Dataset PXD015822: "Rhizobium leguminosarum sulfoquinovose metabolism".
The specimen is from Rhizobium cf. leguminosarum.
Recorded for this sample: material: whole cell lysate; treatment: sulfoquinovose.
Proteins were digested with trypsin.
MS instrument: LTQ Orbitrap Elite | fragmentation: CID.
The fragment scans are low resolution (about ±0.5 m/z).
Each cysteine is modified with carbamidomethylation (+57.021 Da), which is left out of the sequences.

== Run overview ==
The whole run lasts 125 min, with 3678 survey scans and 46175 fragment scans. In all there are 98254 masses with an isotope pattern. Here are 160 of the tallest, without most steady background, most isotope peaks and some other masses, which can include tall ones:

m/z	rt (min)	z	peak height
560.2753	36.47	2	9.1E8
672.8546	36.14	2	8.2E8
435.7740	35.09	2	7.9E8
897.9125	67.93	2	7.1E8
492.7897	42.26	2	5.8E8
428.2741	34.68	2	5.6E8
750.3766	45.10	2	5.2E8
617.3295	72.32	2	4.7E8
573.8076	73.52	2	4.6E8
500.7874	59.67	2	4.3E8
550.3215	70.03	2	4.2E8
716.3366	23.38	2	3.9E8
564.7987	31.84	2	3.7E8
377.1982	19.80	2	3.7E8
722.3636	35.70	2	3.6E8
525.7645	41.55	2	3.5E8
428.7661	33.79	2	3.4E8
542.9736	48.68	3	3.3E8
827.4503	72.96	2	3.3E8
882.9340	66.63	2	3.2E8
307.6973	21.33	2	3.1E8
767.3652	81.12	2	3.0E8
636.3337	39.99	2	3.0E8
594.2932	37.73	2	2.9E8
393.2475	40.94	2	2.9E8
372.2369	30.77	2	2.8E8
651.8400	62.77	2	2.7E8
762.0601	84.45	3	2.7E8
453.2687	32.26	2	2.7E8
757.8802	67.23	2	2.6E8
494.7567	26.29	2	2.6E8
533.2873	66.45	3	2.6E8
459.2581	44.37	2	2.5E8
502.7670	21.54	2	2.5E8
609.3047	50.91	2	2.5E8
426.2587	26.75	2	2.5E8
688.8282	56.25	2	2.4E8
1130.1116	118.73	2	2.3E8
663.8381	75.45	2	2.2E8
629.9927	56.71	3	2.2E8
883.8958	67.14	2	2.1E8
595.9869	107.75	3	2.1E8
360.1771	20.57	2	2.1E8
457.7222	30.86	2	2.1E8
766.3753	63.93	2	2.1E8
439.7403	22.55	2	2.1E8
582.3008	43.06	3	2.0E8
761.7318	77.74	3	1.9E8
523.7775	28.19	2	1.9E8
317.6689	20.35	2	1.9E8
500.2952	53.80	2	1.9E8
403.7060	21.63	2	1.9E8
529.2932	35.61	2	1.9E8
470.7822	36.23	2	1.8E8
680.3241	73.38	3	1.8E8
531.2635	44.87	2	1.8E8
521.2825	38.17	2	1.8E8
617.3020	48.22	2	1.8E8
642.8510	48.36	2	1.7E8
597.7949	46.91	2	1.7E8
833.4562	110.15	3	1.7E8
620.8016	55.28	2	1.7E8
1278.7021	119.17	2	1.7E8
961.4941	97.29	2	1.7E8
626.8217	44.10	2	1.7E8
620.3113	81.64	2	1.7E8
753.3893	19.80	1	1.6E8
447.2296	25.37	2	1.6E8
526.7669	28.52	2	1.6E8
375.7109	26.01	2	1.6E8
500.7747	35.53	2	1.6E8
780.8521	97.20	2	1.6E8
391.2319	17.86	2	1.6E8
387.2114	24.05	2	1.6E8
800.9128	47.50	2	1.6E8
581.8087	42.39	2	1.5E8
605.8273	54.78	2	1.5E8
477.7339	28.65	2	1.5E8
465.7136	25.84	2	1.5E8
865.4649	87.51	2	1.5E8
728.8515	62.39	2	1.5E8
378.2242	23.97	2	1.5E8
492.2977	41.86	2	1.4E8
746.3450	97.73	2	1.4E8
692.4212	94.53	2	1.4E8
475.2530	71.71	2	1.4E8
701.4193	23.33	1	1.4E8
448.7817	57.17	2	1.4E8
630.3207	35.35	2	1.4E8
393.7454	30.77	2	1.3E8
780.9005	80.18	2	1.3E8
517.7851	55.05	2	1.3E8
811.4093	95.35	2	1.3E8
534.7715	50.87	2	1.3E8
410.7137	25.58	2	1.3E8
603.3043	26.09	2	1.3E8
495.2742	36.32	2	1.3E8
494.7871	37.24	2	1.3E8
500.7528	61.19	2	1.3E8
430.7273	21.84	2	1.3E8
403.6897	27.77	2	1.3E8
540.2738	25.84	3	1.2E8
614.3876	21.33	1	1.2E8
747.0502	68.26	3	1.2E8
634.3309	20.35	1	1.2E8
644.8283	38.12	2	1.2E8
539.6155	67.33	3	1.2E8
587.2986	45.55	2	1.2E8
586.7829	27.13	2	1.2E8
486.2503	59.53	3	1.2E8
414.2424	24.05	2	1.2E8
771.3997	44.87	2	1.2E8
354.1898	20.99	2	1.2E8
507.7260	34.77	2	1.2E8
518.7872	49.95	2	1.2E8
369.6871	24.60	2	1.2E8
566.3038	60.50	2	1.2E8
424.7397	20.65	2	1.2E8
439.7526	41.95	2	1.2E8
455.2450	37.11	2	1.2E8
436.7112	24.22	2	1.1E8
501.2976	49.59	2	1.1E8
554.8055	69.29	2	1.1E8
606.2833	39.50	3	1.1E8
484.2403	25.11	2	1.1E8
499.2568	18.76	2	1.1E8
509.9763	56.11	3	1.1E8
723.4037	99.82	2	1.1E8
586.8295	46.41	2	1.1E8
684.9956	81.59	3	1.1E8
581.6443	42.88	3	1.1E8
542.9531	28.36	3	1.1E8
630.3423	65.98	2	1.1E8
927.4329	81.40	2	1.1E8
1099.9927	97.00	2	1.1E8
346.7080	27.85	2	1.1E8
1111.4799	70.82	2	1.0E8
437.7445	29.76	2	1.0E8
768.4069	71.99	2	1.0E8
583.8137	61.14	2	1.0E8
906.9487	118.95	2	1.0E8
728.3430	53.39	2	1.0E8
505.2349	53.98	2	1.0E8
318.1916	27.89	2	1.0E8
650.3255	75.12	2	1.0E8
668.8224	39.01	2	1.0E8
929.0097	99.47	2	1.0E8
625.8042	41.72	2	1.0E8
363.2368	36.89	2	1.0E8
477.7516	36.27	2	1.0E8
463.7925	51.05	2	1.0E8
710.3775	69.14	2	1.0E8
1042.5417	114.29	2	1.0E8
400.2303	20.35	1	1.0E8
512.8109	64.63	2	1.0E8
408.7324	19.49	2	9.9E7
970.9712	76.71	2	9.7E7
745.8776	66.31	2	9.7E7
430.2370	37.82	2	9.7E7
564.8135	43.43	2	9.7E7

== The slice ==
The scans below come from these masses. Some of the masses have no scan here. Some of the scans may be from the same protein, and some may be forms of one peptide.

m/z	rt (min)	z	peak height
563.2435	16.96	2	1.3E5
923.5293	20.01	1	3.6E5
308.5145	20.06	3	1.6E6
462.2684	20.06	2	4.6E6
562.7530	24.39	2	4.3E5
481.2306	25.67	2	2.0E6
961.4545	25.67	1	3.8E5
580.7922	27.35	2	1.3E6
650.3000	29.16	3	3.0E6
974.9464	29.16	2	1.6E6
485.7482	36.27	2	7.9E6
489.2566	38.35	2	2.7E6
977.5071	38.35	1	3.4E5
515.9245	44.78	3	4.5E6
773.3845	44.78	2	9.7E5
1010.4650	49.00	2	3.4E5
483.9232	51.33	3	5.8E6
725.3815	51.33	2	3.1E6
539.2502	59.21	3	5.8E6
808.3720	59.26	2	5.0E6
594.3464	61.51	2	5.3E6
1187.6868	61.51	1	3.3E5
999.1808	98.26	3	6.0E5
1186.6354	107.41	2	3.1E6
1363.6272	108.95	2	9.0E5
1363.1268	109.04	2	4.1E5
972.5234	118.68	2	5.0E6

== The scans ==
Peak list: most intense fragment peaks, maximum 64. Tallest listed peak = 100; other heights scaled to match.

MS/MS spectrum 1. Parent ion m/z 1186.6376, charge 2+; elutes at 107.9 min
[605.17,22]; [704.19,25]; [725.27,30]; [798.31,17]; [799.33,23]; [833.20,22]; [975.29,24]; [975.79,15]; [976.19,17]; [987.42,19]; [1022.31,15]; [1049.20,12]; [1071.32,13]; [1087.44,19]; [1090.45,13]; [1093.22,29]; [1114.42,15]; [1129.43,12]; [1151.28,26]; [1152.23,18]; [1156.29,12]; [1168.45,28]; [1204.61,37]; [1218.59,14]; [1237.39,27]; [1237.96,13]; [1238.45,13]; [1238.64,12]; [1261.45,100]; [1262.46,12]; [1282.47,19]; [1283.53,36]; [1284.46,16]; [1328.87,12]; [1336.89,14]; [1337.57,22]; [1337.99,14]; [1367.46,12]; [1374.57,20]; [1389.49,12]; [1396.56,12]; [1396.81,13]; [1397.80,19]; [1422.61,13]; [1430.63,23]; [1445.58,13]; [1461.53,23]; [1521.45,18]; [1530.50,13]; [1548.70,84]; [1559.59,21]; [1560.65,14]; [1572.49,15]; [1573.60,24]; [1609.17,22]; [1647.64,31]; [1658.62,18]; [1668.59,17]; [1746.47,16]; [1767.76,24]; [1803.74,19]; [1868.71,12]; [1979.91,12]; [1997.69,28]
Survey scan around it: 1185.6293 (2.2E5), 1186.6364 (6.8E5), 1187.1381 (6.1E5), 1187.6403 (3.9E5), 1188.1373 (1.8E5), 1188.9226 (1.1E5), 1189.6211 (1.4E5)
Best match: VVVTGLGVVSSIGNDAAEVTESLR
How sure: 99%
Other possibilities: nothing close
Peaks accounted for:
- y5+, 605.17
- y6+, 704.19
- b8+, 725.27
- y7+, 833.20
- y9+, 975.29
- y20++, 987.42
- y22++, 1087.44
- y10+, 1090.45
- b13+, 1168.45
- y11+, 1204.61
- y12+, 1261.45
- y12+ 13C, 1262.46
- b14+, 1282.47
- y13+, 1374.57
- y14+, 1461.53
- y15+, 1548.70
- y16+, 1647.64
- b18+, 1668.59
- b19+, 1767.76
- y18+, 1803.74
- b20+, 1868.71
- b21-H2O+, 1979.91

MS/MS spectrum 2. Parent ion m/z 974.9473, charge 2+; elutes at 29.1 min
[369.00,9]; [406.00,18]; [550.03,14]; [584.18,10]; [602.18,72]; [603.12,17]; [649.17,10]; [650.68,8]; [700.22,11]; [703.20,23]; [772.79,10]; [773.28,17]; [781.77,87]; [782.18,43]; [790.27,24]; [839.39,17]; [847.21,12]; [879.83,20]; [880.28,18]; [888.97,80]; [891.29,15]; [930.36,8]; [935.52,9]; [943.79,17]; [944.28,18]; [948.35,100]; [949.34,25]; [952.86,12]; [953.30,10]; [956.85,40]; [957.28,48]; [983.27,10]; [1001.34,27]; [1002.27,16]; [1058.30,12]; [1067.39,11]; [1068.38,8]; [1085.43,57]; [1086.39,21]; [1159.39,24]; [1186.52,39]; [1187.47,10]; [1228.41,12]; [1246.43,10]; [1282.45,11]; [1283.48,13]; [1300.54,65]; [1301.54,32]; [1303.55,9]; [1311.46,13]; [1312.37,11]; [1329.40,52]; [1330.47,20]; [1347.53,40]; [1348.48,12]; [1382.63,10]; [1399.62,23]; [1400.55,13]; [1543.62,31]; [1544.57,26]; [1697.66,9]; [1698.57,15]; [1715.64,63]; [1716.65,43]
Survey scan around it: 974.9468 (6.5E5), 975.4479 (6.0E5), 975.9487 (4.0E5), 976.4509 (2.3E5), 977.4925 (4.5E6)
Best match: GDVDYVNTHGTSTPVGDSK
How sure: 99%
Other possibilities: nothing close
Peaks accounted for:
- b4-H2O+, 369.00
- y4+, 406.00
- b5+, 550.03
- y6-H2O+, 584.18
- y6+, 602.18
- y6+ 13C, 603.12
- b6+, 649.17
- y13++, 650.68
- y14++, 700.22
- y7+, 703.20
- y15-H2O++ or b15++, 772.79
- y8-NH3+, 773.28
- y15++, 781.77
- y8+, 790.27
- y16++, 839.39
- b8-NH3+, 847.21
- y17++, 888.97
- y9+, 891.29
- y10-H2O+, 930.36
- y10+, 948.35
- y10+ 13C, 949.34
- b9-H2O+, 983.27
- b9+, 1001.34
- b9+ 13C, 1002.27
- b10+, 1058.30
- y11-H2O+, 1067.39
- y11+, 1085.43
- y11+ 13C, 1086.39
- b11+, 1159.39
- y12+, 1186.52
- y12+ 13C, 1187.47
- b12-H2O+, 1228.41
- b12+, 1246.43
- y13-NH3+, 1283.48
- y13+, 1300.54
- y13+ 13C, 1301.54
- b13-H2O+, 1329.40
- b13+, 1347.53
- b13+ 13C, 1348.48
- y14-NH3+, 1382.63
- y14+, 1399.62
- y14+ 13C, 1400.55
- b15+, 1543.62
- b15+ 13C, 1544.57
- b17-H2O+, 1697.66
- b17-NH3+, 1698.57
- b17+, 1715.64
- b17+ 13C, 1716.65

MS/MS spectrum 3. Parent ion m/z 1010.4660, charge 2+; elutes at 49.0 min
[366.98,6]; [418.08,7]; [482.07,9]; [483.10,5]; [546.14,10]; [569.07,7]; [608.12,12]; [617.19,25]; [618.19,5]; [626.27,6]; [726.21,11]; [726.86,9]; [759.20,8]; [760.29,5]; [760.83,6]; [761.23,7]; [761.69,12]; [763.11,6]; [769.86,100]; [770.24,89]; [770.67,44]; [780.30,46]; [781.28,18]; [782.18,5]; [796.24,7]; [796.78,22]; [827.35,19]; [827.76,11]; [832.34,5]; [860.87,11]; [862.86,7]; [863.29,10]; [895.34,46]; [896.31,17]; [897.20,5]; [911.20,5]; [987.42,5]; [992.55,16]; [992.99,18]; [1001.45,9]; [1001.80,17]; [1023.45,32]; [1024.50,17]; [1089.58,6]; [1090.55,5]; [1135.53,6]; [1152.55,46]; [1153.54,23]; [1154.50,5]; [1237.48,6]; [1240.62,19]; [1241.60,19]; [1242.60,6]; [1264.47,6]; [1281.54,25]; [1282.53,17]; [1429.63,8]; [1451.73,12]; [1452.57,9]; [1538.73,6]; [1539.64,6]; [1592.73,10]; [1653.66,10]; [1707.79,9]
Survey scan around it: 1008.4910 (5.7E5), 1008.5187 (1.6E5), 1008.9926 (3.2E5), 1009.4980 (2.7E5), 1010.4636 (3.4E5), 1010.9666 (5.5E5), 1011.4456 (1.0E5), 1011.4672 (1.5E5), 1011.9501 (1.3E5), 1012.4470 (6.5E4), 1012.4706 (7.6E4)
Best match: [-17.0265]-QALADSGLEEKDYAQNER
How sure: 50%
Other possibilities: [-17.0265]-QAIADSGLEEKDYAQNER (confidence 50%)
Fragments explained for the leading candidate:
- y3+, 418.08
- b5+, 482.07
- y4+, 546.14
- b7-H2O+, 608.12
- y5+, 617.19
- y5+ 13C, 618.19
- b7+, 626.27
- y12++, 726.21
- y13-H2O++, 760.83
- y13++, 769.86
- y6+, 780.30
- y6+ 13C, 781.28
- y14++, 827.35
- y15++, 862.86
- y7+, 895.34
- y7+ 13C, 896.31
- p-H2O++, 1001.45
- y8+, 1023.45
- y8+ 13C, 1024.50
- y9-NH3+, 1135.53
- y9+, 1152.55
- y9+ 13C, 1153.54
- b12+, 1240.62
- y10-NH3+, 1264.47
- y10+, 1281.54
- y10+ 13C, 1282.53
- y12+, 1451.73
- y12+ 13C, 1452.57
- y13+, 1538.73
- y13+ 13C, 1539.64
- y14+, 1653.66
- y15-NH3+, 1707.79

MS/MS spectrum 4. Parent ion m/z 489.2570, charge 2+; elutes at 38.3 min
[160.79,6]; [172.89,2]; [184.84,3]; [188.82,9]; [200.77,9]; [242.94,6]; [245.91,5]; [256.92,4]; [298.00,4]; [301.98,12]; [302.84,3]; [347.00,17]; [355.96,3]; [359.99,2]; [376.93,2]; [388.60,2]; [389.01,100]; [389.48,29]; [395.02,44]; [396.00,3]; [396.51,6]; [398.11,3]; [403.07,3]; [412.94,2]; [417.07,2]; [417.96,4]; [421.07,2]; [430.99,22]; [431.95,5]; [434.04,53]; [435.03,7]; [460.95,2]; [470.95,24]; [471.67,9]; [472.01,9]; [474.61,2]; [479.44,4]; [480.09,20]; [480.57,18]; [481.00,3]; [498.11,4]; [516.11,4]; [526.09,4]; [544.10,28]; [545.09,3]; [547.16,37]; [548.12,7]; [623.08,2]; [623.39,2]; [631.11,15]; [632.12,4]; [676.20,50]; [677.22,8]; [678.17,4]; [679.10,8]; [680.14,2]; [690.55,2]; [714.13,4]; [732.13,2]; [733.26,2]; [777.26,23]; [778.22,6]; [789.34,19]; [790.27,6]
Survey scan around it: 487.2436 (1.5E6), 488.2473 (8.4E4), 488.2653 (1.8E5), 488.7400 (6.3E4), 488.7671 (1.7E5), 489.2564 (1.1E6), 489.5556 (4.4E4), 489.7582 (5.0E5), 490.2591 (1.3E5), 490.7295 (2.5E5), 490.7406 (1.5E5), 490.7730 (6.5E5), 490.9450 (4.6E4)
Best match: GMIEISTAR
How sure: 99%
Other possibilities: nothing close
Peaks accounted for:
- b2+, 188.82
- y2+, 245.91
- b3+, 301.98
- y3+, 347.00
- y7++, 395.02
- a4+, 403.07
- b4-H2O+, 412.94
- y4-NH3+, 417.07
- b4+, 430.99
- b4+ 13C, 431.95
- y4+, 434.04
- y4+ 13C, 435.03
- p-H2O++, 480.09
- a5+, 516.11
- b5-H2O+, 526.09
- b5+, 544.10
- b5+ 13C, 545.09
- y5+, 547.16
- y5+ 13C, 548.12
- b6+, 631.11
- b6+ 13C, 632.12
- y6+, 676.20
- y6+ 13C, 677.22
- b7-H2O+, 714.13
- b7+, 732.13
- y7+, 789.34
- y7+ 13C, 790.27

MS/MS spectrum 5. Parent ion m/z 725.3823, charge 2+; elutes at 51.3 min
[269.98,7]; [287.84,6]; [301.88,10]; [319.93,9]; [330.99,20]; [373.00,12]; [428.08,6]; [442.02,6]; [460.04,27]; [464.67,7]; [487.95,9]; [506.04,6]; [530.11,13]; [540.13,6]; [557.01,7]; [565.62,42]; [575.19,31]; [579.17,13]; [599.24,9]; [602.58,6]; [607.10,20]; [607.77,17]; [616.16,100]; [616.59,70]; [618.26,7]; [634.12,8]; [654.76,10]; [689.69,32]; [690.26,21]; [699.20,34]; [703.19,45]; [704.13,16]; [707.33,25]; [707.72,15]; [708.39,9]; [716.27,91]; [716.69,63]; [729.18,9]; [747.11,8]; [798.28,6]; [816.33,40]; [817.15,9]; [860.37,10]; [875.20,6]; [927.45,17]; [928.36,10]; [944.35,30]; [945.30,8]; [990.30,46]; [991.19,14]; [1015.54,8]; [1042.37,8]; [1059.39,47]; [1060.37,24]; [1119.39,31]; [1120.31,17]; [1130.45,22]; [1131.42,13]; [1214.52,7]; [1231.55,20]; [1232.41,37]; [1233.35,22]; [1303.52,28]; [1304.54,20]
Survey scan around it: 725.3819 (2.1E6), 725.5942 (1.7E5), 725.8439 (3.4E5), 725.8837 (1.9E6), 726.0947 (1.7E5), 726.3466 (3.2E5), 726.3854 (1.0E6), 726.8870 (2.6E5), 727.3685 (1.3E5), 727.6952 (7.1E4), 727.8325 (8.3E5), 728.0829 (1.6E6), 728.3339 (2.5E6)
Best match: AFTADQLKDELAK
How sure: 99%
Other possibilities: nothing close
Peaks accounted for:
- b3+, 319.93
- y3+, 330.99
- b4-H2O+, 373.00
- y4-H2O+, 442.02
- y4+, 460.04
- b5-H2O+, 487.95
- b5+, 506.04
- y9++, 530.11
- y10++, 565.62
- y5+, 575.19
- y11++ or b6-H2O+, 616.16
- b6+, 634.12
- y12++, 689.69
- y6+, 703.19
- y6+ 13C, 704.13
- p-H2O++, 716.27
- b7-H2O+, 729.18
- b7+, 747.11
- y7-H2O+, 798.28
- y7+, 816.33
- y7+ 13C, 817.15
- b8+, 875.20
- y8+, 944.35
- y8+ 13C, 945.30
- b9+, 990.30
- b9+ 13C, 991.19
- y9-NH3+, 1042.37
- y9+, 1059.39
- y9+ 13C, 1060.37
- b10+, 1119.39
- b10+ 13C, 1120.31
- y10+, 1130.45
- y10+ 13C, 1131.42
- y11+, 1231.55
- b11+, 1232.41
- b11+ 13C, 1233.35
- b12+, 1303.52
- b12+ 13C, 1304.54

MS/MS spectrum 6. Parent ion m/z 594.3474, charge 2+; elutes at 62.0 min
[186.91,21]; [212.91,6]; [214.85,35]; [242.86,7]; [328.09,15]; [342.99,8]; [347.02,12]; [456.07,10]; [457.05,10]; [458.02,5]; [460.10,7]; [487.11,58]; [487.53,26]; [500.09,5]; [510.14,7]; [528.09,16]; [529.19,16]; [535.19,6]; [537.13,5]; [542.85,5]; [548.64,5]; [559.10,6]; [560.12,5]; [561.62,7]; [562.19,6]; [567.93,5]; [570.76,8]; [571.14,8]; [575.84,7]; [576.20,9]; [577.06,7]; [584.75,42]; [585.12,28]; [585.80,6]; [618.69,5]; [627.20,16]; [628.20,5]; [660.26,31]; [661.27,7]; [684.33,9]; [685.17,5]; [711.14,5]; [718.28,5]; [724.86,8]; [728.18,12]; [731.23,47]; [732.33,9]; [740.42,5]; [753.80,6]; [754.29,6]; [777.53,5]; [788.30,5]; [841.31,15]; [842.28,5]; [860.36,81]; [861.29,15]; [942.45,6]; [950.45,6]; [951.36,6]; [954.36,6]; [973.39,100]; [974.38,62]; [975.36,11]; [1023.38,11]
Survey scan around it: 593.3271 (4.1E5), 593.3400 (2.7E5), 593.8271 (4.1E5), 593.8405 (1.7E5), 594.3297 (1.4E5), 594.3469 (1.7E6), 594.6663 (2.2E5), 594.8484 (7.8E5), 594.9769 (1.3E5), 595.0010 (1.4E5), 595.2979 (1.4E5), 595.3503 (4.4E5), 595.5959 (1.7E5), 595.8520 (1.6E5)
Best match: TLIEAAEITVK
How sure: 99%
Other possibilities: nothing close
Peaks accounted for:
- a2+, 186.91
- b2+, 214.85
- b3+, 328.09
- y3+, 347.02
- b4+, 457.05
- y4+, 460.10
- y9++, 487.11
- a5+, 500.09
- b5-H2O+, 510.14
- b5+, 528.09
- p-H2O++, 585.12
- y6+, 660.26
- y6+ 13C, 661.27
- b7+, 728.18
- y7+, 731.23
- y7+ 13C, 732.33
- b8+, 841.31
- y8+, 860.36
- y8+ 13C, 861.29
- b9+, 942.45
- y9+, 973.39
- y9+ 13C, 974.38
- b10-H2O+, 1023.38

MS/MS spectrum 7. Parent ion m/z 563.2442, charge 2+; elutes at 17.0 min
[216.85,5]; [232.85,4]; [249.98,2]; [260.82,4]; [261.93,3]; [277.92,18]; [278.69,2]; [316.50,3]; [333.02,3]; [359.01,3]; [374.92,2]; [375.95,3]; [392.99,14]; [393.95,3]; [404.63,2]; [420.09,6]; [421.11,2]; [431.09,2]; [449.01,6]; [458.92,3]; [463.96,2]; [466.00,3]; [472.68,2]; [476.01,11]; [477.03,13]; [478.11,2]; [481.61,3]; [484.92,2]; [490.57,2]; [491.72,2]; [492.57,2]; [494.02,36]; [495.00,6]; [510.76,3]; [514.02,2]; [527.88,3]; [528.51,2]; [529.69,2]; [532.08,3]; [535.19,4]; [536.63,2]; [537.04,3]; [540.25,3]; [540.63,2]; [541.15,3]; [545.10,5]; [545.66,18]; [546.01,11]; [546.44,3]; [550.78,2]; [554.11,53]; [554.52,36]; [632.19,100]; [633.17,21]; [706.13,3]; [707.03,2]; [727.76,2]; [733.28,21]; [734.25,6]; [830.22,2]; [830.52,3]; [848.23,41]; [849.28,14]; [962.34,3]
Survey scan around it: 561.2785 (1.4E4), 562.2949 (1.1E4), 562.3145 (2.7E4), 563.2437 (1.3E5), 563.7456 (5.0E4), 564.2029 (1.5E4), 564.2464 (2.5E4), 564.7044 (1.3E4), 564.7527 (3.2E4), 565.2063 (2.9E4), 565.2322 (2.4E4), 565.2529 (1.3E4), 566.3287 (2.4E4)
Best match: YNDTPDSASR
How sure: 99%
Other possibilities: nothing close
Peaks accounted for:
- b2+, 277.92
- y6++, 316.50
- y3+, 333.02
- b3-NH3+, 375.95
- b3+, 392.99
- b3+ 13C, 393.95
- y4+, 420.09
- y4+ 13C, 421.11
- a4+, 466.00
- b4-H2O+, 476.01
- b4-NH3+, 477.03
- b4-NH3+ 13C, 478.11
- y9++, 481.61
- b4+, 494.02
- b4+ 13C, 495.00
- y5+, 535.19
- p-H2O++, 554.11
- y6+, 632.19
- y6+ 13C, 633.17
- b6+, 706.13
- b6+ 13C, 707.03
- y7+, 733.28
- y7+ 13C, 734.25
- y8-H2O+, 830.22
- y8+, 848.23
- y8+ 13C, 849.28
- y9+, 962.34

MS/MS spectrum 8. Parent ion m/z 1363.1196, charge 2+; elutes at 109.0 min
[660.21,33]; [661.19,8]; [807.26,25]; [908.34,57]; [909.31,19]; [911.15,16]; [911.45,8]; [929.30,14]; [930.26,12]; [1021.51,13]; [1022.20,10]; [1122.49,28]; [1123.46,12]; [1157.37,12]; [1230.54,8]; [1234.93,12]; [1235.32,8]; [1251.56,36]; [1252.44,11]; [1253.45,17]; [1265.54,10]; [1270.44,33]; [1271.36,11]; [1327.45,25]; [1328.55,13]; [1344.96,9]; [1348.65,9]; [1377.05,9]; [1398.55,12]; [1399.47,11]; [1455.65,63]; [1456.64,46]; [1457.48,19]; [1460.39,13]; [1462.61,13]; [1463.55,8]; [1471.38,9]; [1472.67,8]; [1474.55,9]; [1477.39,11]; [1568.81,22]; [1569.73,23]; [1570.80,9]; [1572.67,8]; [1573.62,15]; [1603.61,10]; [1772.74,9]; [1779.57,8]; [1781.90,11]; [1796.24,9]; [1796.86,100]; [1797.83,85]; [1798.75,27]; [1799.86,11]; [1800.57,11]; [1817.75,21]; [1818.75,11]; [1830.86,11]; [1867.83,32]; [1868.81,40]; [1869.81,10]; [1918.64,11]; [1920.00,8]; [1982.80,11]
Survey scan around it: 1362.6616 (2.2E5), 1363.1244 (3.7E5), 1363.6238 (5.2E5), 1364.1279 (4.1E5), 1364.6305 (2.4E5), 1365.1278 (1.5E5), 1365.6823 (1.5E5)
Best match: GAEEIEGGDAPMLGFETLTFCPIDR
How sure: 99%
Other possibilities: nothing close
Peaks accounted for:
- y5+, 660.21
- y5+ 13C, 661.19
- y6+, 807.26
- y7+, 908.34
- y7+ 13C, 909.31
- b10-H2O+, 911.45
- b10+, 929.30
- y8+, 1021.51
- y9+, 1122.49
- y9+ 13C, 1123.46
- b12+, 1157.37
- y10+, 1251.56
- b13+, 1270.44
- b13+ 13C, 1271.36
- b14+, 1327.45
- b14+ 13C, 1328.55
- y11+, 1398.55
- y11+ 13C, 1399.47
- y12+, 1455.65
- y12+ 13C, 1456.64
- b15+, 1474.55
- y13+, 1568.81
- y13+ 13C, 1569.73
- b16+, 1603.61
- y15+, 1796.86
- y15+ 13C, 1797.83
- b18+, 1817.75
- b18+ 13C, 1818.75
- y16+, 1867.83
- y16+ 13C, 1868.81
- y17+, 1982.80

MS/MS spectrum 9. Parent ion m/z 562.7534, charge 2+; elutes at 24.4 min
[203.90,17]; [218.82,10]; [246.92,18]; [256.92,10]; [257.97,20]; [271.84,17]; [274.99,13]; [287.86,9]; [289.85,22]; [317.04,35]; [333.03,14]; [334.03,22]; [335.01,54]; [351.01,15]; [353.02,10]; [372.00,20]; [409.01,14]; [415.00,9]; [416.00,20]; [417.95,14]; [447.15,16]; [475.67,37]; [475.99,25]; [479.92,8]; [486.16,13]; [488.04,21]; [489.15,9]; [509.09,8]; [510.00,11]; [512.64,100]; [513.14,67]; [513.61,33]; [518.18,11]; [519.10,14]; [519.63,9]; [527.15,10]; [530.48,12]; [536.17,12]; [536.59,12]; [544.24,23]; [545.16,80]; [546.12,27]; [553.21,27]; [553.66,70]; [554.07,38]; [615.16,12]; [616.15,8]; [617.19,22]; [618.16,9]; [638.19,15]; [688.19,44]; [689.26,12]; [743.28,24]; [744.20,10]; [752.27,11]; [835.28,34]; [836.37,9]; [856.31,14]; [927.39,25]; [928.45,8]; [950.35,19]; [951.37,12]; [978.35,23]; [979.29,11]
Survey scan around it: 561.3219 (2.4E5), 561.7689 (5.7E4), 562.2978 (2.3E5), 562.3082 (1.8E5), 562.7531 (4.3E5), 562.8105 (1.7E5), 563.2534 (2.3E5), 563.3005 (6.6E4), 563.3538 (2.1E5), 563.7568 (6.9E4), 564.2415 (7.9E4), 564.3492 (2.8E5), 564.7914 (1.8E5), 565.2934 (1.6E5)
Best match: SSDFAEHGFK
How sure: 99%
Other possibilities: nothing close
Peaks accounted for:
- b3-H2O+, 271.84
- b3+, 289.85
- y3-H2O+, 333.03
- y3-NH3+, 334.03
- y3+, 351.01
- a4+, 409.01
- y8++, 475.67
- y4+, 488.04
- y4+ 13C, 489.15
- y9++, 519.10
- p-H2O++, 553.66
- y5+, 617.19
- y5+ 13C, 618.16
- y6+, 688.19
- y6+ 13C, 689.26
- y7+, 835.28
- y7+ 13C, 836.37
- y8+, 950.35
- y8+ 13C, 951.37
- b9+, 978.35
- b9+ 13C, 979.29

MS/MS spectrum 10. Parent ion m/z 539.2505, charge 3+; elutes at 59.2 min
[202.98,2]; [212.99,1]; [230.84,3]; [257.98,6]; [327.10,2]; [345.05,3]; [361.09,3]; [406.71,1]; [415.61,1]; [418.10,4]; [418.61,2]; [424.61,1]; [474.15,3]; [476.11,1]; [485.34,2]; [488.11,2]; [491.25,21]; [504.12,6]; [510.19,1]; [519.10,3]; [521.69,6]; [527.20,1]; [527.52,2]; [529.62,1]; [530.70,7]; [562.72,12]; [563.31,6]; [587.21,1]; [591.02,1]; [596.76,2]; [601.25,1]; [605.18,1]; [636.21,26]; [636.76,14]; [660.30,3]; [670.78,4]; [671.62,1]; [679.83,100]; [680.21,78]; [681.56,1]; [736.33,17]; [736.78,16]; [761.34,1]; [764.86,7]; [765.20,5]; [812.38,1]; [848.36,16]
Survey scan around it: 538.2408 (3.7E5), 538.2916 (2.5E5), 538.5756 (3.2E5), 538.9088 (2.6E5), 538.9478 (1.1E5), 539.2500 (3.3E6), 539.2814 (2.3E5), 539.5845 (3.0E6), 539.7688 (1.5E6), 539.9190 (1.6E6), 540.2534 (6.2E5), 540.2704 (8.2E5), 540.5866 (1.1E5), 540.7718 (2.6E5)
Best match: SGISFSSDFAEHGFK
How sure: 99%
Other possibilities: nothing close
Peaks accounted for:
- b3+, 257.98
- y7++, 418.10
- b5-H2O+, 474.15
- b10-H2O++ or y13+++, 491.25
- y9++, 519.10
- y10++, 562.72
- y11++, 636.21
- y12-H2O++, 670.78
- y12++, 679.83
- y13++, 736.33
- y14++, 764.86

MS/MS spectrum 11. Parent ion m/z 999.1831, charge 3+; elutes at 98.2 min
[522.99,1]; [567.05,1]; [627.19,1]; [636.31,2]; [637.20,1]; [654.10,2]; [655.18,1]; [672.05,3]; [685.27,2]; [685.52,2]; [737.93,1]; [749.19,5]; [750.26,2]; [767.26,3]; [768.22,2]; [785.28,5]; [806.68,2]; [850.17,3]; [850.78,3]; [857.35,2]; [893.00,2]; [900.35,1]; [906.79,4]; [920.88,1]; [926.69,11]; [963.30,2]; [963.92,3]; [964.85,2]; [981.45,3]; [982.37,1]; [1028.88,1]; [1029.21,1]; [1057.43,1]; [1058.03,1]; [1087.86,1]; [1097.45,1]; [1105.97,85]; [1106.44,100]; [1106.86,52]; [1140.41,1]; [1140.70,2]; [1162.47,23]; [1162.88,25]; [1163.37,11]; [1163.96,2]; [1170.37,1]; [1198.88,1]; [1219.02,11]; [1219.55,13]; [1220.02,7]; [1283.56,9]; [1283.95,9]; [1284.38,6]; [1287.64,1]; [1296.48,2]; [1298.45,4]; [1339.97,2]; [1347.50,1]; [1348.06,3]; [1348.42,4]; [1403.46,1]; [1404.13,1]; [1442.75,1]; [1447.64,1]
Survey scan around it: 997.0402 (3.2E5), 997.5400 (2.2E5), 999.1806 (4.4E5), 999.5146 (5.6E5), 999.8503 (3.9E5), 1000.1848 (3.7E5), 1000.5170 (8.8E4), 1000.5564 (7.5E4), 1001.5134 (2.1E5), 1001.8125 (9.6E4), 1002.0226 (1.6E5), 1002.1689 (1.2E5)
Best match: LSTQELLPGMILSNEPGYYRPGSFGIR
How sure: 99%
Other possibilities: nothing close
Peaks accounted for:
- y12++, 685.52
- b7+, 785.28
- y25-H2O+++, 926.69
- y20++, 1106.44
- y21++, 1162.88
- y22++, 1219.55
- y23++, 1283.95
- y24++, 1348.06

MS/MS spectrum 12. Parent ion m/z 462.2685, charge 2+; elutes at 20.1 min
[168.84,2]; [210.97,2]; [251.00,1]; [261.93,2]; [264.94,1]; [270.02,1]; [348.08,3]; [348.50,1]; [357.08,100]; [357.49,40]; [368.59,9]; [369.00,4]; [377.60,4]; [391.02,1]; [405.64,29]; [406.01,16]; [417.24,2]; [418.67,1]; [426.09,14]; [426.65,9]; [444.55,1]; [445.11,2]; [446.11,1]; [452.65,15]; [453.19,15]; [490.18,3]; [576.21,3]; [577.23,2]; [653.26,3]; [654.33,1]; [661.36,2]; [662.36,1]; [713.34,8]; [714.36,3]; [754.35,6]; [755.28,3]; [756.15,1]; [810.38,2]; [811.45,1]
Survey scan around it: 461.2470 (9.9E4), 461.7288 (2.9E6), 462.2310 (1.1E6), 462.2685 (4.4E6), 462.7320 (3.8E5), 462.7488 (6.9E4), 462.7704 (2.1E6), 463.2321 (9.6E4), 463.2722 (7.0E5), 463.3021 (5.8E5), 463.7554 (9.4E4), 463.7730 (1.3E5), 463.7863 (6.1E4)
Best match: IPHIQSTK
How sure: 90%
Other possibilities: nothing close
Peaks accounted for:
- b3+, 348.08
- y6++, 357.08
- y7++, 405.64
- y4-H2O+, 445.11
- p-H2O++, 453.19
- y5+, 576.21
- y6+, 713.34
- y6+ 13C, 714.36

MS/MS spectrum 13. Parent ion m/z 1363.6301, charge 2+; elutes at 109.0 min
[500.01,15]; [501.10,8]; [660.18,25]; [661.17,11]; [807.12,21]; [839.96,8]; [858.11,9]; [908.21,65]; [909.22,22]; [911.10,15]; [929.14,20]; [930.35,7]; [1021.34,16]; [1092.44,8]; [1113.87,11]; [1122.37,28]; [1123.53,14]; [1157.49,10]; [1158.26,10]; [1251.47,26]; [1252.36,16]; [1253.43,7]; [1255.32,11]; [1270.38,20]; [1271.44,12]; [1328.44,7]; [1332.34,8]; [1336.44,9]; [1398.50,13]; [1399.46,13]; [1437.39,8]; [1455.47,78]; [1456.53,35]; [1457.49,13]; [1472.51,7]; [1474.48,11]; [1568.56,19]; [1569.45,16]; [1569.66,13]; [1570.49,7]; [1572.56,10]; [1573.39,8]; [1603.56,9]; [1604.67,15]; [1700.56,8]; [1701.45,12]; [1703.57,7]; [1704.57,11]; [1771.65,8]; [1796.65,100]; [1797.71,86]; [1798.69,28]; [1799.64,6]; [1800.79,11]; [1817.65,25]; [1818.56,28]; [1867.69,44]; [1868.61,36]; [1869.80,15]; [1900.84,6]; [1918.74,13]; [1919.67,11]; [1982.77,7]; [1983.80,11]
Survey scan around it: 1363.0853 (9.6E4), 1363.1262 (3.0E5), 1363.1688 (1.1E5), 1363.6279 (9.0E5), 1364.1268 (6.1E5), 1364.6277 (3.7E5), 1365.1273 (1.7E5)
Best match: GAEEIEGGDAPMLGFETLTFCPIDR at M+1
How sure: 99%
Other possibilities: nothing close
Peaks accounted for:
- b5+ or y4+, 500.01
- y5+, 660.18
- y5+ 13C, 661.17
- y6+, 807.12
- b9+, 858.11
- y7+, 908.21
- y7+ 13C, 909.22
- b10-H2O+, 911.10
- b10+, 929.14
- y8+, 1021.34
- y9+, 1122.37
- y9+ 13C, 1123.53
- y10+, 1251.47
- b13+, 1270.38
- b13+ 13C, 1271.44
- y11+, 1398.50
- y11+ 13C, 1399.46
- y12-H2O+, 1437.39
- y12+, 1455.47
- y12+ 13C, 1456.53
- b15+, 1474.48
- y13+, 1568.56
- y13+ 13C, 1569.45
- b16+, 1603.56
- b17+, 1704.57
- y15+, 1796.65
- y15+ 13C, 1797.71
- b18+, 1817.65
- b18+ 13C, 1818.56
- y16+, 1867.69
- y16+ 13C, 1868.61
- b19-H2O+, 1900.84
- b19+, 1918.74
- b19+ 13C, 1919.67
- y17+, 1982.77
- y17+ 13C, 1983.80

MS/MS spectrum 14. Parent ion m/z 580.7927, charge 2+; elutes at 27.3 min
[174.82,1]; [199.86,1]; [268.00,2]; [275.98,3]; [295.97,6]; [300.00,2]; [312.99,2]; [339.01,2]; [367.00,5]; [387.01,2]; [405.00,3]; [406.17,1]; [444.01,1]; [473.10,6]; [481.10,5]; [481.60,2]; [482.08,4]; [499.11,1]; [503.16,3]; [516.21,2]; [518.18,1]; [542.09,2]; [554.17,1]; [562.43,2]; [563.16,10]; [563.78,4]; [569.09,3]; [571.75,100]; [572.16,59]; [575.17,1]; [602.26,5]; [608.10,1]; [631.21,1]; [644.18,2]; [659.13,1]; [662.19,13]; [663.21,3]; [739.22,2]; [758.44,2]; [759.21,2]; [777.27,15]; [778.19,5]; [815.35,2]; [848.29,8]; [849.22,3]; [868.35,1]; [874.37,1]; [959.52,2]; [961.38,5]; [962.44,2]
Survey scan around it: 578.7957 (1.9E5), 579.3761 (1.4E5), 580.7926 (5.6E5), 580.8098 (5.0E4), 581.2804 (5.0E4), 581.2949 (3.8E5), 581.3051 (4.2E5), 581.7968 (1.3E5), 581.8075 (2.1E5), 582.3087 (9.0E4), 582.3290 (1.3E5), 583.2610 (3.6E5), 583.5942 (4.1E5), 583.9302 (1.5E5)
Best match: QALADSGLEEK
How sure: 50%
Other possibilities: QAIADSGLEEK (confidence 50%)
Fragments explained for the leading candidate:
- y2+, 275.98
- b3-NH3+, 295.97
- b4-NH3+, 367.00
- y3-H2O+, 387.01
- y3+, 405.00
- y3+ 13C, 406.17
- b5+, 499.11
- y4+, 518.18
- b6-NH3+, 569.09
- p-H2O++, 571.75
- y6+, 662.19
- y6+ 13C, 663.21
- b8-NH3+, 739.22
- y7+, 777.27
- y7+ 13C, 778.19
- y8+, 848.29
- y8+ 13C, 849.22
- y9+, 961.38
- y9+ 13C, 962.44

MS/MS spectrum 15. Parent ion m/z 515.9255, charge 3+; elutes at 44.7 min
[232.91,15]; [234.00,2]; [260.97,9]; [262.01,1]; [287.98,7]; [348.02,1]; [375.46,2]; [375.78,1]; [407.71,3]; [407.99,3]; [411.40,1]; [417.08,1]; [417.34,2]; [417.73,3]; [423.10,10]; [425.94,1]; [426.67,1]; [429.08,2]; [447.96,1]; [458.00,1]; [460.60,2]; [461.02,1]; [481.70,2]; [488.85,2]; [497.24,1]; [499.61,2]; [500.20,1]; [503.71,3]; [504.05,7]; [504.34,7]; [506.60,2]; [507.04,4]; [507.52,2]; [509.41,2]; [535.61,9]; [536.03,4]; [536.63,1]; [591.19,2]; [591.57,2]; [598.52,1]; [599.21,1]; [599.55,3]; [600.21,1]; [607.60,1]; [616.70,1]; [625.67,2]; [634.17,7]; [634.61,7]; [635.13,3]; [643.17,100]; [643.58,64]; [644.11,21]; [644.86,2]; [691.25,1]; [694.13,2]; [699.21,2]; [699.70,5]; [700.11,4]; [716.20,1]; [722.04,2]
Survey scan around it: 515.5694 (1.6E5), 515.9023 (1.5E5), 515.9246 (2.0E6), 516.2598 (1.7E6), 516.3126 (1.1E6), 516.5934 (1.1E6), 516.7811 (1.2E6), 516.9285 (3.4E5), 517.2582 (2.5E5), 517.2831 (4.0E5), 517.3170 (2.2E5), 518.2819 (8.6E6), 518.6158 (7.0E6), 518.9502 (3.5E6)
Best match: FLSQGGAWNHVAMK
How sure: 99%
Other possibilities: nothing close
Peaks accounted for:
- b2+, 260.97
- y9++, 507.52
- y10++, 535.61
- y12++, 643.17

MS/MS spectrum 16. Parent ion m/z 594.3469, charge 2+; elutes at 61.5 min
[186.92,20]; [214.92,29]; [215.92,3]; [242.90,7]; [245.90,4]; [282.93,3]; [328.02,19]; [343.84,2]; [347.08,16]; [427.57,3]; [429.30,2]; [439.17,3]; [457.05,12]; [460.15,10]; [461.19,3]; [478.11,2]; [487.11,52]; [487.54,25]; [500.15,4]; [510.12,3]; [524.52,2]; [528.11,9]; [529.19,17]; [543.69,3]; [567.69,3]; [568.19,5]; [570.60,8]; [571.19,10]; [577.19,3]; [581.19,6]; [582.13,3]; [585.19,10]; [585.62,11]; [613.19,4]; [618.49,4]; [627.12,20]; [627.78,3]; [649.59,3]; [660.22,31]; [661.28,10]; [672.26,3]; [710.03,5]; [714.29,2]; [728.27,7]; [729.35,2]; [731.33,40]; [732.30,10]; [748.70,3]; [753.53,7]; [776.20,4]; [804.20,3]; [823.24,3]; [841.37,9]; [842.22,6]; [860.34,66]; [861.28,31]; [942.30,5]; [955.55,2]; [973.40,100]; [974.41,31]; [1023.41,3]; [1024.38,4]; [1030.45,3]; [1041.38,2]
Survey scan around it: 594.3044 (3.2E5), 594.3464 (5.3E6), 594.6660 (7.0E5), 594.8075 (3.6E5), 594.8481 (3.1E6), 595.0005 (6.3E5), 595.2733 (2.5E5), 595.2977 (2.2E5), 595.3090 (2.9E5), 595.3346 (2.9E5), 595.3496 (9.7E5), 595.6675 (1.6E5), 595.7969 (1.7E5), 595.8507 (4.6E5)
The same precursor as scan 6. Recurring here: that scan's b9+, y3+, y4+, y6+, y7+, y8+, y9+ and y9++.
Best match: TLIEAAEITVK
How sure: 99%
Other possibilities: nothing close
Peaks accounted for:
- a2+, 186.92
- b2+, 214.92
- y2+, 245.90
- b3+, 328.02
- y3+, 347.08
- b4-H2O+, 439.17
- b4+, 457.05
- y4+, 460.15
- y4+ 13C, 461.19
- y9++, 487.11
- a5+, 500.15
- b5-H2O+, 510.12
- b5+, 528.11
- y10++, 543.69
- y5-H2O+ or a6+, 571.19
- b6-H2O+, 581.19
- p-H2O++, 585.19
- y6+, 660.22
- y6+ 13C, 661.28
- y7-NH3+, 714.29
- b7+, 728.27
- b7+ 13C, 729.35
- y7+, 731.33
- y7+ 13C, 732.30
- b8-H2O+, 823.24
- b8+, 841.37
- y8+, 860.34
- y8+ 13C, 861.28
- b9+, 942.30
- y9+, 973.40
- y9+ 13C, 974.41
- b10-H2O+, 1023.41
- b10+, 1041.38

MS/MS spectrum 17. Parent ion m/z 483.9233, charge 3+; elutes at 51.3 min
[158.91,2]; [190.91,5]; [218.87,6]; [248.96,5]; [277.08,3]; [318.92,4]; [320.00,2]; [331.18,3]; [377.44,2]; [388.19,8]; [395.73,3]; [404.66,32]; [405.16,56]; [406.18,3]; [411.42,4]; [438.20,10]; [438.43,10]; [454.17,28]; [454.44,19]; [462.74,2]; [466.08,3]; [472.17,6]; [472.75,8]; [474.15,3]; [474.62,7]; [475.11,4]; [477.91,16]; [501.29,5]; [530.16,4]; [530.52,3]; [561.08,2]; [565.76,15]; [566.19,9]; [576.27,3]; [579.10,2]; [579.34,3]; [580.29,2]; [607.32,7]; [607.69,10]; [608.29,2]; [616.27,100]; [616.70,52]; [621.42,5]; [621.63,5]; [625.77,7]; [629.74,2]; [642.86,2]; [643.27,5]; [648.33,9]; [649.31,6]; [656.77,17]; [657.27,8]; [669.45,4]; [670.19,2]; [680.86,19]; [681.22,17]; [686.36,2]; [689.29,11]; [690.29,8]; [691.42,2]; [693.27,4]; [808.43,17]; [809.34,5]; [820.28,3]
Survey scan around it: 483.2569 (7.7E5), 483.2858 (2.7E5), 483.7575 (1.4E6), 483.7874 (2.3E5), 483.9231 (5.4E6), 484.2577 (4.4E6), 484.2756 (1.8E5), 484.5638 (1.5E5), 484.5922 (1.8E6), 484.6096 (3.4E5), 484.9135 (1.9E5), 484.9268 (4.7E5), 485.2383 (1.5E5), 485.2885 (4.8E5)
Best match: AFTADQLKDELAK
How sure: 99%
Other possibilities: nothing close
Peaks accounted for:
- y3+, 331.18
- b8++, 438.43
- y8++, 472.75
- p-H2O+++, 477.91
- y10++, 565.76
- y11++, 616.27
- y12-H2O++, 680.86

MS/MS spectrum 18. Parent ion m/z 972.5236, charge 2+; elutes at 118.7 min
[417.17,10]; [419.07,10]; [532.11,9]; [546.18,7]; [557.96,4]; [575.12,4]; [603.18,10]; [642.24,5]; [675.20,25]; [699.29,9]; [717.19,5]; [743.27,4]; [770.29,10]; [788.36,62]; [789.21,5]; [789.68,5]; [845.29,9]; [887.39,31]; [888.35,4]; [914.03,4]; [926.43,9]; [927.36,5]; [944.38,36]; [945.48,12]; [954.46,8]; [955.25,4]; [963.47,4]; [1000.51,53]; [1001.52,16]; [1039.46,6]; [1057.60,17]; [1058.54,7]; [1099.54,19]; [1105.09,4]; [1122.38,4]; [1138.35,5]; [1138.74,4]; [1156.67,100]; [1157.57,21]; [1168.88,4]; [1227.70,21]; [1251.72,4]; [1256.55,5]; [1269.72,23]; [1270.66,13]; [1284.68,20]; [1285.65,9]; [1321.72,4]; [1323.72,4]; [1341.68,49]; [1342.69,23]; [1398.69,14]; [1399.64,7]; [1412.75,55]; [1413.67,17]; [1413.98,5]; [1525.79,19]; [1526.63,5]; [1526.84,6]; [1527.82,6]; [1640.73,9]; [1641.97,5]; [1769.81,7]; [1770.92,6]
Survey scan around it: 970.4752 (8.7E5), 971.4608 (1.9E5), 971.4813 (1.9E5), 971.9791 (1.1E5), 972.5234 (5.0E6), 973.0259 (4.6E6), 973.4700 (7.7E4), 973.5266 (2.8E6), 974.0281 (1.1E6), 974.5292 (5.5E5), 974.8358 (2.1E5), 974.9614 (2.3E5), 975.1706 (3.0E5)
Best match: DGFVIAGGAGVLVLEELER
How sure: 99%
Other possibilities: nothing close
Peaks accounted for:
- y3+, 417.17
- b4+, 419.07
- b5+, 532.11
- y4+, 546.18
- a6+, 575.12
- b6+, 603.18
- b7-H2O+, 642.24
- y5+, 675.20
- b8-H2O+, 699.29
- b8+, 717.19
- b9-H2O+, 770.29
- y6+ or b9+, 788.36
- b10+, 845.29
- y7+, 887.39
- y7+ 13C, 888.35
- b11-H2O+, 926.43
- b11-H2O+ 13C, 927.36
- b11+, 944.38
- b11+ 13C, 945.48
- p-H2O++, 963.47
- y8+, 1000.51
- y8+ 13C, 1001.52
- b12-H2O+, 1039.46
- b12+, 1057.60
- b12+ 13C, 1058.54
- y9+, 1099.54
- y10+, 1156.67
- y10+ 13C, 1157.57
- y11+, 1227.70
- b14-H2O+, 1251.72
- b14+, 1269.72
- b14+ 13C, 1270.66
- y12+, 1284.68
- y12+ 13C, 1285.65
- y13-H2O+, 1323.72
- y13+, 1341.68
- y13+ 13C, 1342.69
- b15+, 1398.69
- b15+ 13C, 1399.64
- y14+, 1412.75
- y14+ 13C, 1413.67
- y15+, 1525.79
- y15+ 13C, 1526.63
- b17+, 1640.73
- b18+, 1769.81
- b18+ 13C, 1770.92

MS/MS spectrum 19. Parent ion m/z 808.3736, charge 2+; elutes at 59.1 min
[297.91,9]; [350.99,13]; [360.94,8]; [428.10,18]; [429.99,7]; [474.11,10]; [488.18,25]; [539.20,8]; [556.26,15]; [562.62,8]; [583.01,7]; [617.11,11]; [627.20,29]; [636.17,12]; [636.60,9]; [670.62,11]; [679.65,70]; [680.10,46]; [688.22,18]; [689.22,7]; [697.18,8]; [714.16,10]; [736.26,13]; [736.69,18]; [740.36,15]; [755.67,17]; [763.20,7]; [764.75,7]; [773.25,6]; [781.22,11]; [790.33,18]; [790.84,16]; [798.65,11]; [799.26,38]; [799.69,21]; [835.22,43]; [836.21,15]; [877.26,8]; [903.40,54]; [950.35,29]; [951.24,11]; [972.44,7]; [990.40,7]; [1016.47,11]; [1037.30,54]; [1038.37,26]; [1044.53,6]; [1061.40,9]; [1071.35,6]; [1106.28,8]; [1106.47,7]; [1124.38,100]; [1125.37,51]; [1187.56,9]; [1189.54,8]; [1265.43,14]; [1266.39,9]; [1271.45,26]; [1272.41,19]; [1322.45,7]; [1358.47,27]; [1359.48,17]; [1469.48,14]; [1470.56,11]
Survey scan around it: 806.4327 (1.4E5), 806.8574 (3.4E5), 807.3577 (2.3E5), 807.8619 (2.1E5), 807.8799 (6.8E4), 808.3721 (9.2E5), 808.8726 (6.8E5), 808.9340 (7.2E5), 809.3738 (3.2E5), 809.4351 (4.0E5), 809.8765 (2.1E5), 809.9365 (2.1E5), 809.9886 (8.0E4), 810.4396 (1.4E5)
Same neutral mass as scan 10, in a different charge state and at about the same time. The peaks in common include that scan's y10++, y11++, y12++, y13++ and y14++.
Best match: SGISFSSDFAEHGFK
How sure: 99%
Other possibilities: nothing close
Peaks accounted for:
- y3+, 350.99
- b5-H2O+, 474.11
- y4+, 488.18
- y10++, 562.62
- y5+, 617.11
- y11-H2O++, 627.20
- y11++, 636.17
- y12++, 679.65
- y6+, 688.22
- y6+ 13C, 689.22
- y13++, 736.69
- b8-H2O+, 763.20
- y14++, 764.75
- b8+, 781.22
- p-H2O++, 799.26
- y7+, 835.22
- y7+ 13C, 836.21
- y8+, 950.35
- y8+ 13C, 951.24
- y9+, 1037.30
- y9+ 13C, 1038.37
- y10-H2O+, 1106.47
- y10+, 1124.38
- y10+ 13C, 1125.37
- b12+, 1265.43
- b12+ 13C, 1266.39
- y11+, 1271.45
- y11+ 13C, 1272.41
- b13+, 1322.45
- y12+, 1358.47
- y12+ 13C, 1359.48
- b14+, 1469.48
- b14+ 13C, 1470.56

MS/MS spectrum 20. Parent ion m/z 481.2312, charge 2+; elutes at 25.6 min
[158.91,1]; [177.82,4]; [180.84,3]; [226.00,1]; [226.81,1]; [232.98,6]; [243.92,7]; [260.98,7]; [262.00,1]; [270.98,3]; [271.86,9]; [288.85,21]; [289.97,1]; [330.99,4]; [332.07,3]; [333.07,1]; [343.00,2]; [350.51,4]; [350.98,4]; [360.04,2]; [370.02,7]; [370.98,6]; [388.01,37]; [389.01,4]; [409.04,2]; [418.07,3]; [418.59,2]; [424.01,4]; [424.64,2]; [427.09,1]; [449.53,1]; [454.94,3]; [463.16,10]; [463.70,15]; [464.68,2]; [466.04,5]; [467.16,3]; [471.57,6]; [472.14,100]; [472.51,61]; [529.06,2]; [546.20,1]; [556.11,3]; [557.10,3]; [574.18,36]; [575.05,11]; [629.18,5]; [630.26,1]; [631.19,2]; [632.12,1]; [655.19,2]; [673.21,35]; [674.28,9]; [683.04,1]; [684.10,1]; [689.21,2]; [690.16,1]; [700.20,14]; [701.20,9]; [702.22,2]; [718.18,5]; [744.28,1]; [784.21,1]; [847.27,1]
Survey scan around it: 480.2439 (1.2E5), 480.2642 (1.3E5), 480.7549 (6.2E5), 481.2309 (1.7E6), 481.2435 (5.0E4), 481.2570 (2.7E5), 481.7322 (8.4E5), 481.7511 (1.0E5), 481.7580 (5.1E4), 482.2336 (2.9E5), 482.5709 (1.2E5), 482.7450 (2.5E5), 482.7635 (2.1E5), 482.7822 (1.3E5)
Best match: CQVWGSPK
How sure: 99%
Other possibilities: nothing close
Peaks accounted for:
- y2+, 243.92
- a2+, 260.98
- b2-H2O+, 270.98
- b2-NH3+, 271.86
- b2+, 288.85
- y3+, 330.99
- a3+, 360.04
- y4+ or b3+, 388.01
- p-H2O++, 472.14
- y5+, 574.18
- y5+ 13C, 575.05
- y6-H2O+, 655.19
- y6+, 673.21
- y6+ 13C, 674.28
- b6-H2O+, 700.20
- b6+, 718.18

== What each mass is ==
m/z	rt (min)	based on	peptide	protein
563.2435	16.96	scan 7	YNDTPDSASR	3-oxoacyl-[acyl-carrier-protein] synthase 1 (A0A1L3ZDW5)
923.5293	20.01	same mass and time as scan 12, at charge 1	IPHIQSTK	3-oxoacyl-[acyl-carrier-protein] synthase 1 (A0A1L3ZDW5)
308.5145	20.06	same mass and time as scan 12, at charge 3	IPHIQSTK	3-oxoacyl-[acyl-carrier-protein] synthase 1 (A0A1L3ZDW5)
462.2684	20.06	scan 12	IPHIQSTK	3-oxoacyl-[acyl-carrier-protein] synthase 1 (A0A1L3ZDW5)
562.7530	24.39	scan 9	SSDFAEHGFK	3-oxoacyl-[acyl-carrier-protein] synthase 1 (A0A1L3ZDW5)
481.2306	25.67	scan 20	CQVWGSPK	3-oxoacyl-[acyl-carrier-protein] synthase 1 (A0A1L3ZDW5)
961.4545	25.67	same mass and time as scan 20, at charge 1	CQVWGSPK	3-oxoacyl-[acyl-carrier-protein] synthase 1 (A0A1L3ZDW5)
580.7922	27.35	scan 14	QALADSGLEEK (I or L uncertain)	3-oxoacyl-[acyl-carrier-protein] synthase 1 (A0A1L3ZDW5)
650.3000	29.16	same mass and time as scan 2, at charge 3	GDVDYVNTHGTSTPVGDSK	3-oxoacyl-[acyl-carrier-protein] synthase 1 (A0A1L3ZDW5)
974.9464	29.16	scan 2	GDVDYVNTHGTSTPVGDSK	3-oxoacyl-[acyl-carrier-protein] synthase 1 (A0A1L3ZDW5)
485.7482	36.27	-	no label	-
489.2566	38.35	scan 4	GMIEISTAR	Aminopeptidase P family protein (A0A7Y2W6P8)
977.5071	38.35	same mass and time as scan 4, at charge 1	GMIEISTAR	Aminopeptidase P family protein (A0A7Y2W6P8)
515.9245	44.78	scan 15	FLSQGGAWNHVAMK	3-oxoacyl-[acyl-carrier-protein] synthase 1 (A0A1L3ZDW5)
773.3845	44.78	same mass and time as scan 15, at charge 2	FLSQGGAWNHVAMK	3-oxoacyl-[acyl-carrier-protein] synthase 1 (A0A1L3ZDW5)
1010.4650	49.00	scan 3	[-17.0265]-QALADSGLEEKDYAQNER (I or L uncertain)	3-oxoacyl-[acyl-carrier-protein] synthase 1 (A0A1L3ZDW5)
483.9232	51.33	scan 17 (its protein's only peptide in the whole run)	AFTADQLKDELAK	rpmC (rests on one peptide)
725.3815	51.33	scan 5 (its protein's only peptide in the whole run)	AFTADQLKDELAK	rpmC (rests on one peptide)
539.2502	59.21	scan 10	SGISFSSDFAEHGFK	3-oxoacyl-[acyl-carrier-protein] synthase 1 (A0A1L3ZDW5)
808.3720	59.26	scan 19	SGISFSSDFAEHGFK	3-oxoacyl-[acyl-carrier-protein] synthase 1 (A0A1L3ZDW5)
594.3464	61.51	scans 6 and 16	TLIEAAEITVK	3-oxoacyl-[acyl-carrier-protein] synthase 1 (A0A1L3ZDW5)
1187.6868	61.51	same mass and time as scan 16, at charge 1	TLIEAAEITVK	3-oxoacyl-[acyl-carrier-protein] synthase 1 (A0A1L3ZDW5)
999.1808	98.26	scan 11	LSTQELLPGMILSNEPGYYRPGSFGIR	Aminopeptidase P family protein (A0A7Y2W6P8)
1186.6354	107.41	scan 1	VVVTGLGVVSSIGNDAAEVTESLR	3-oxoacyl-[acyl-carrier-protein] synthase 1 (A0A1L3ZDW5)
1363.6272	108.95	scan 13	GAEEIEGGDAPMLGFETLTFCPIDR at M+1	Aminopeptidase P family protein (A0A7Y2W6P8)
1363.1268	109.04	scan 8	GAEEIEGGDAPMLGFETLTFCPIDR	Aminopeptidase P family protein (A0A7Y2W6P8)
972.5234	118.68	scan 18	DGFVIAGGAGVLVLEELER	3-oxoacyl-[acyl-carrier-protein] synthase 1 (A0A1L3ZDW5)

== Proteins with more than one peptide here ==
- Scans 1, 2, 3, 6, 7, 9, 10, 12, 14, 15, 16, 18, 19 and 20: 12 peptides of 3-oxoacyl-[acyl-carrier-protein] synthase 1 (BMW22_21420, A0A1L3ZDW5, Rhizobium leguminosarum). These scans cover residues 4-27, 31-53, 70-101, 115-125, 214-223, 230-248, 293-311 and 324-331 of its 410 residues.
- Scans 4, 8, 11 and 13: 3 peptides of Aminopeptidase P family protein (HLI17_16710, A0A7Y2W6P8, Rhizobium laguerreae). These scans cover residues 446-454, 503-529 and 538-562 of its 611 residues.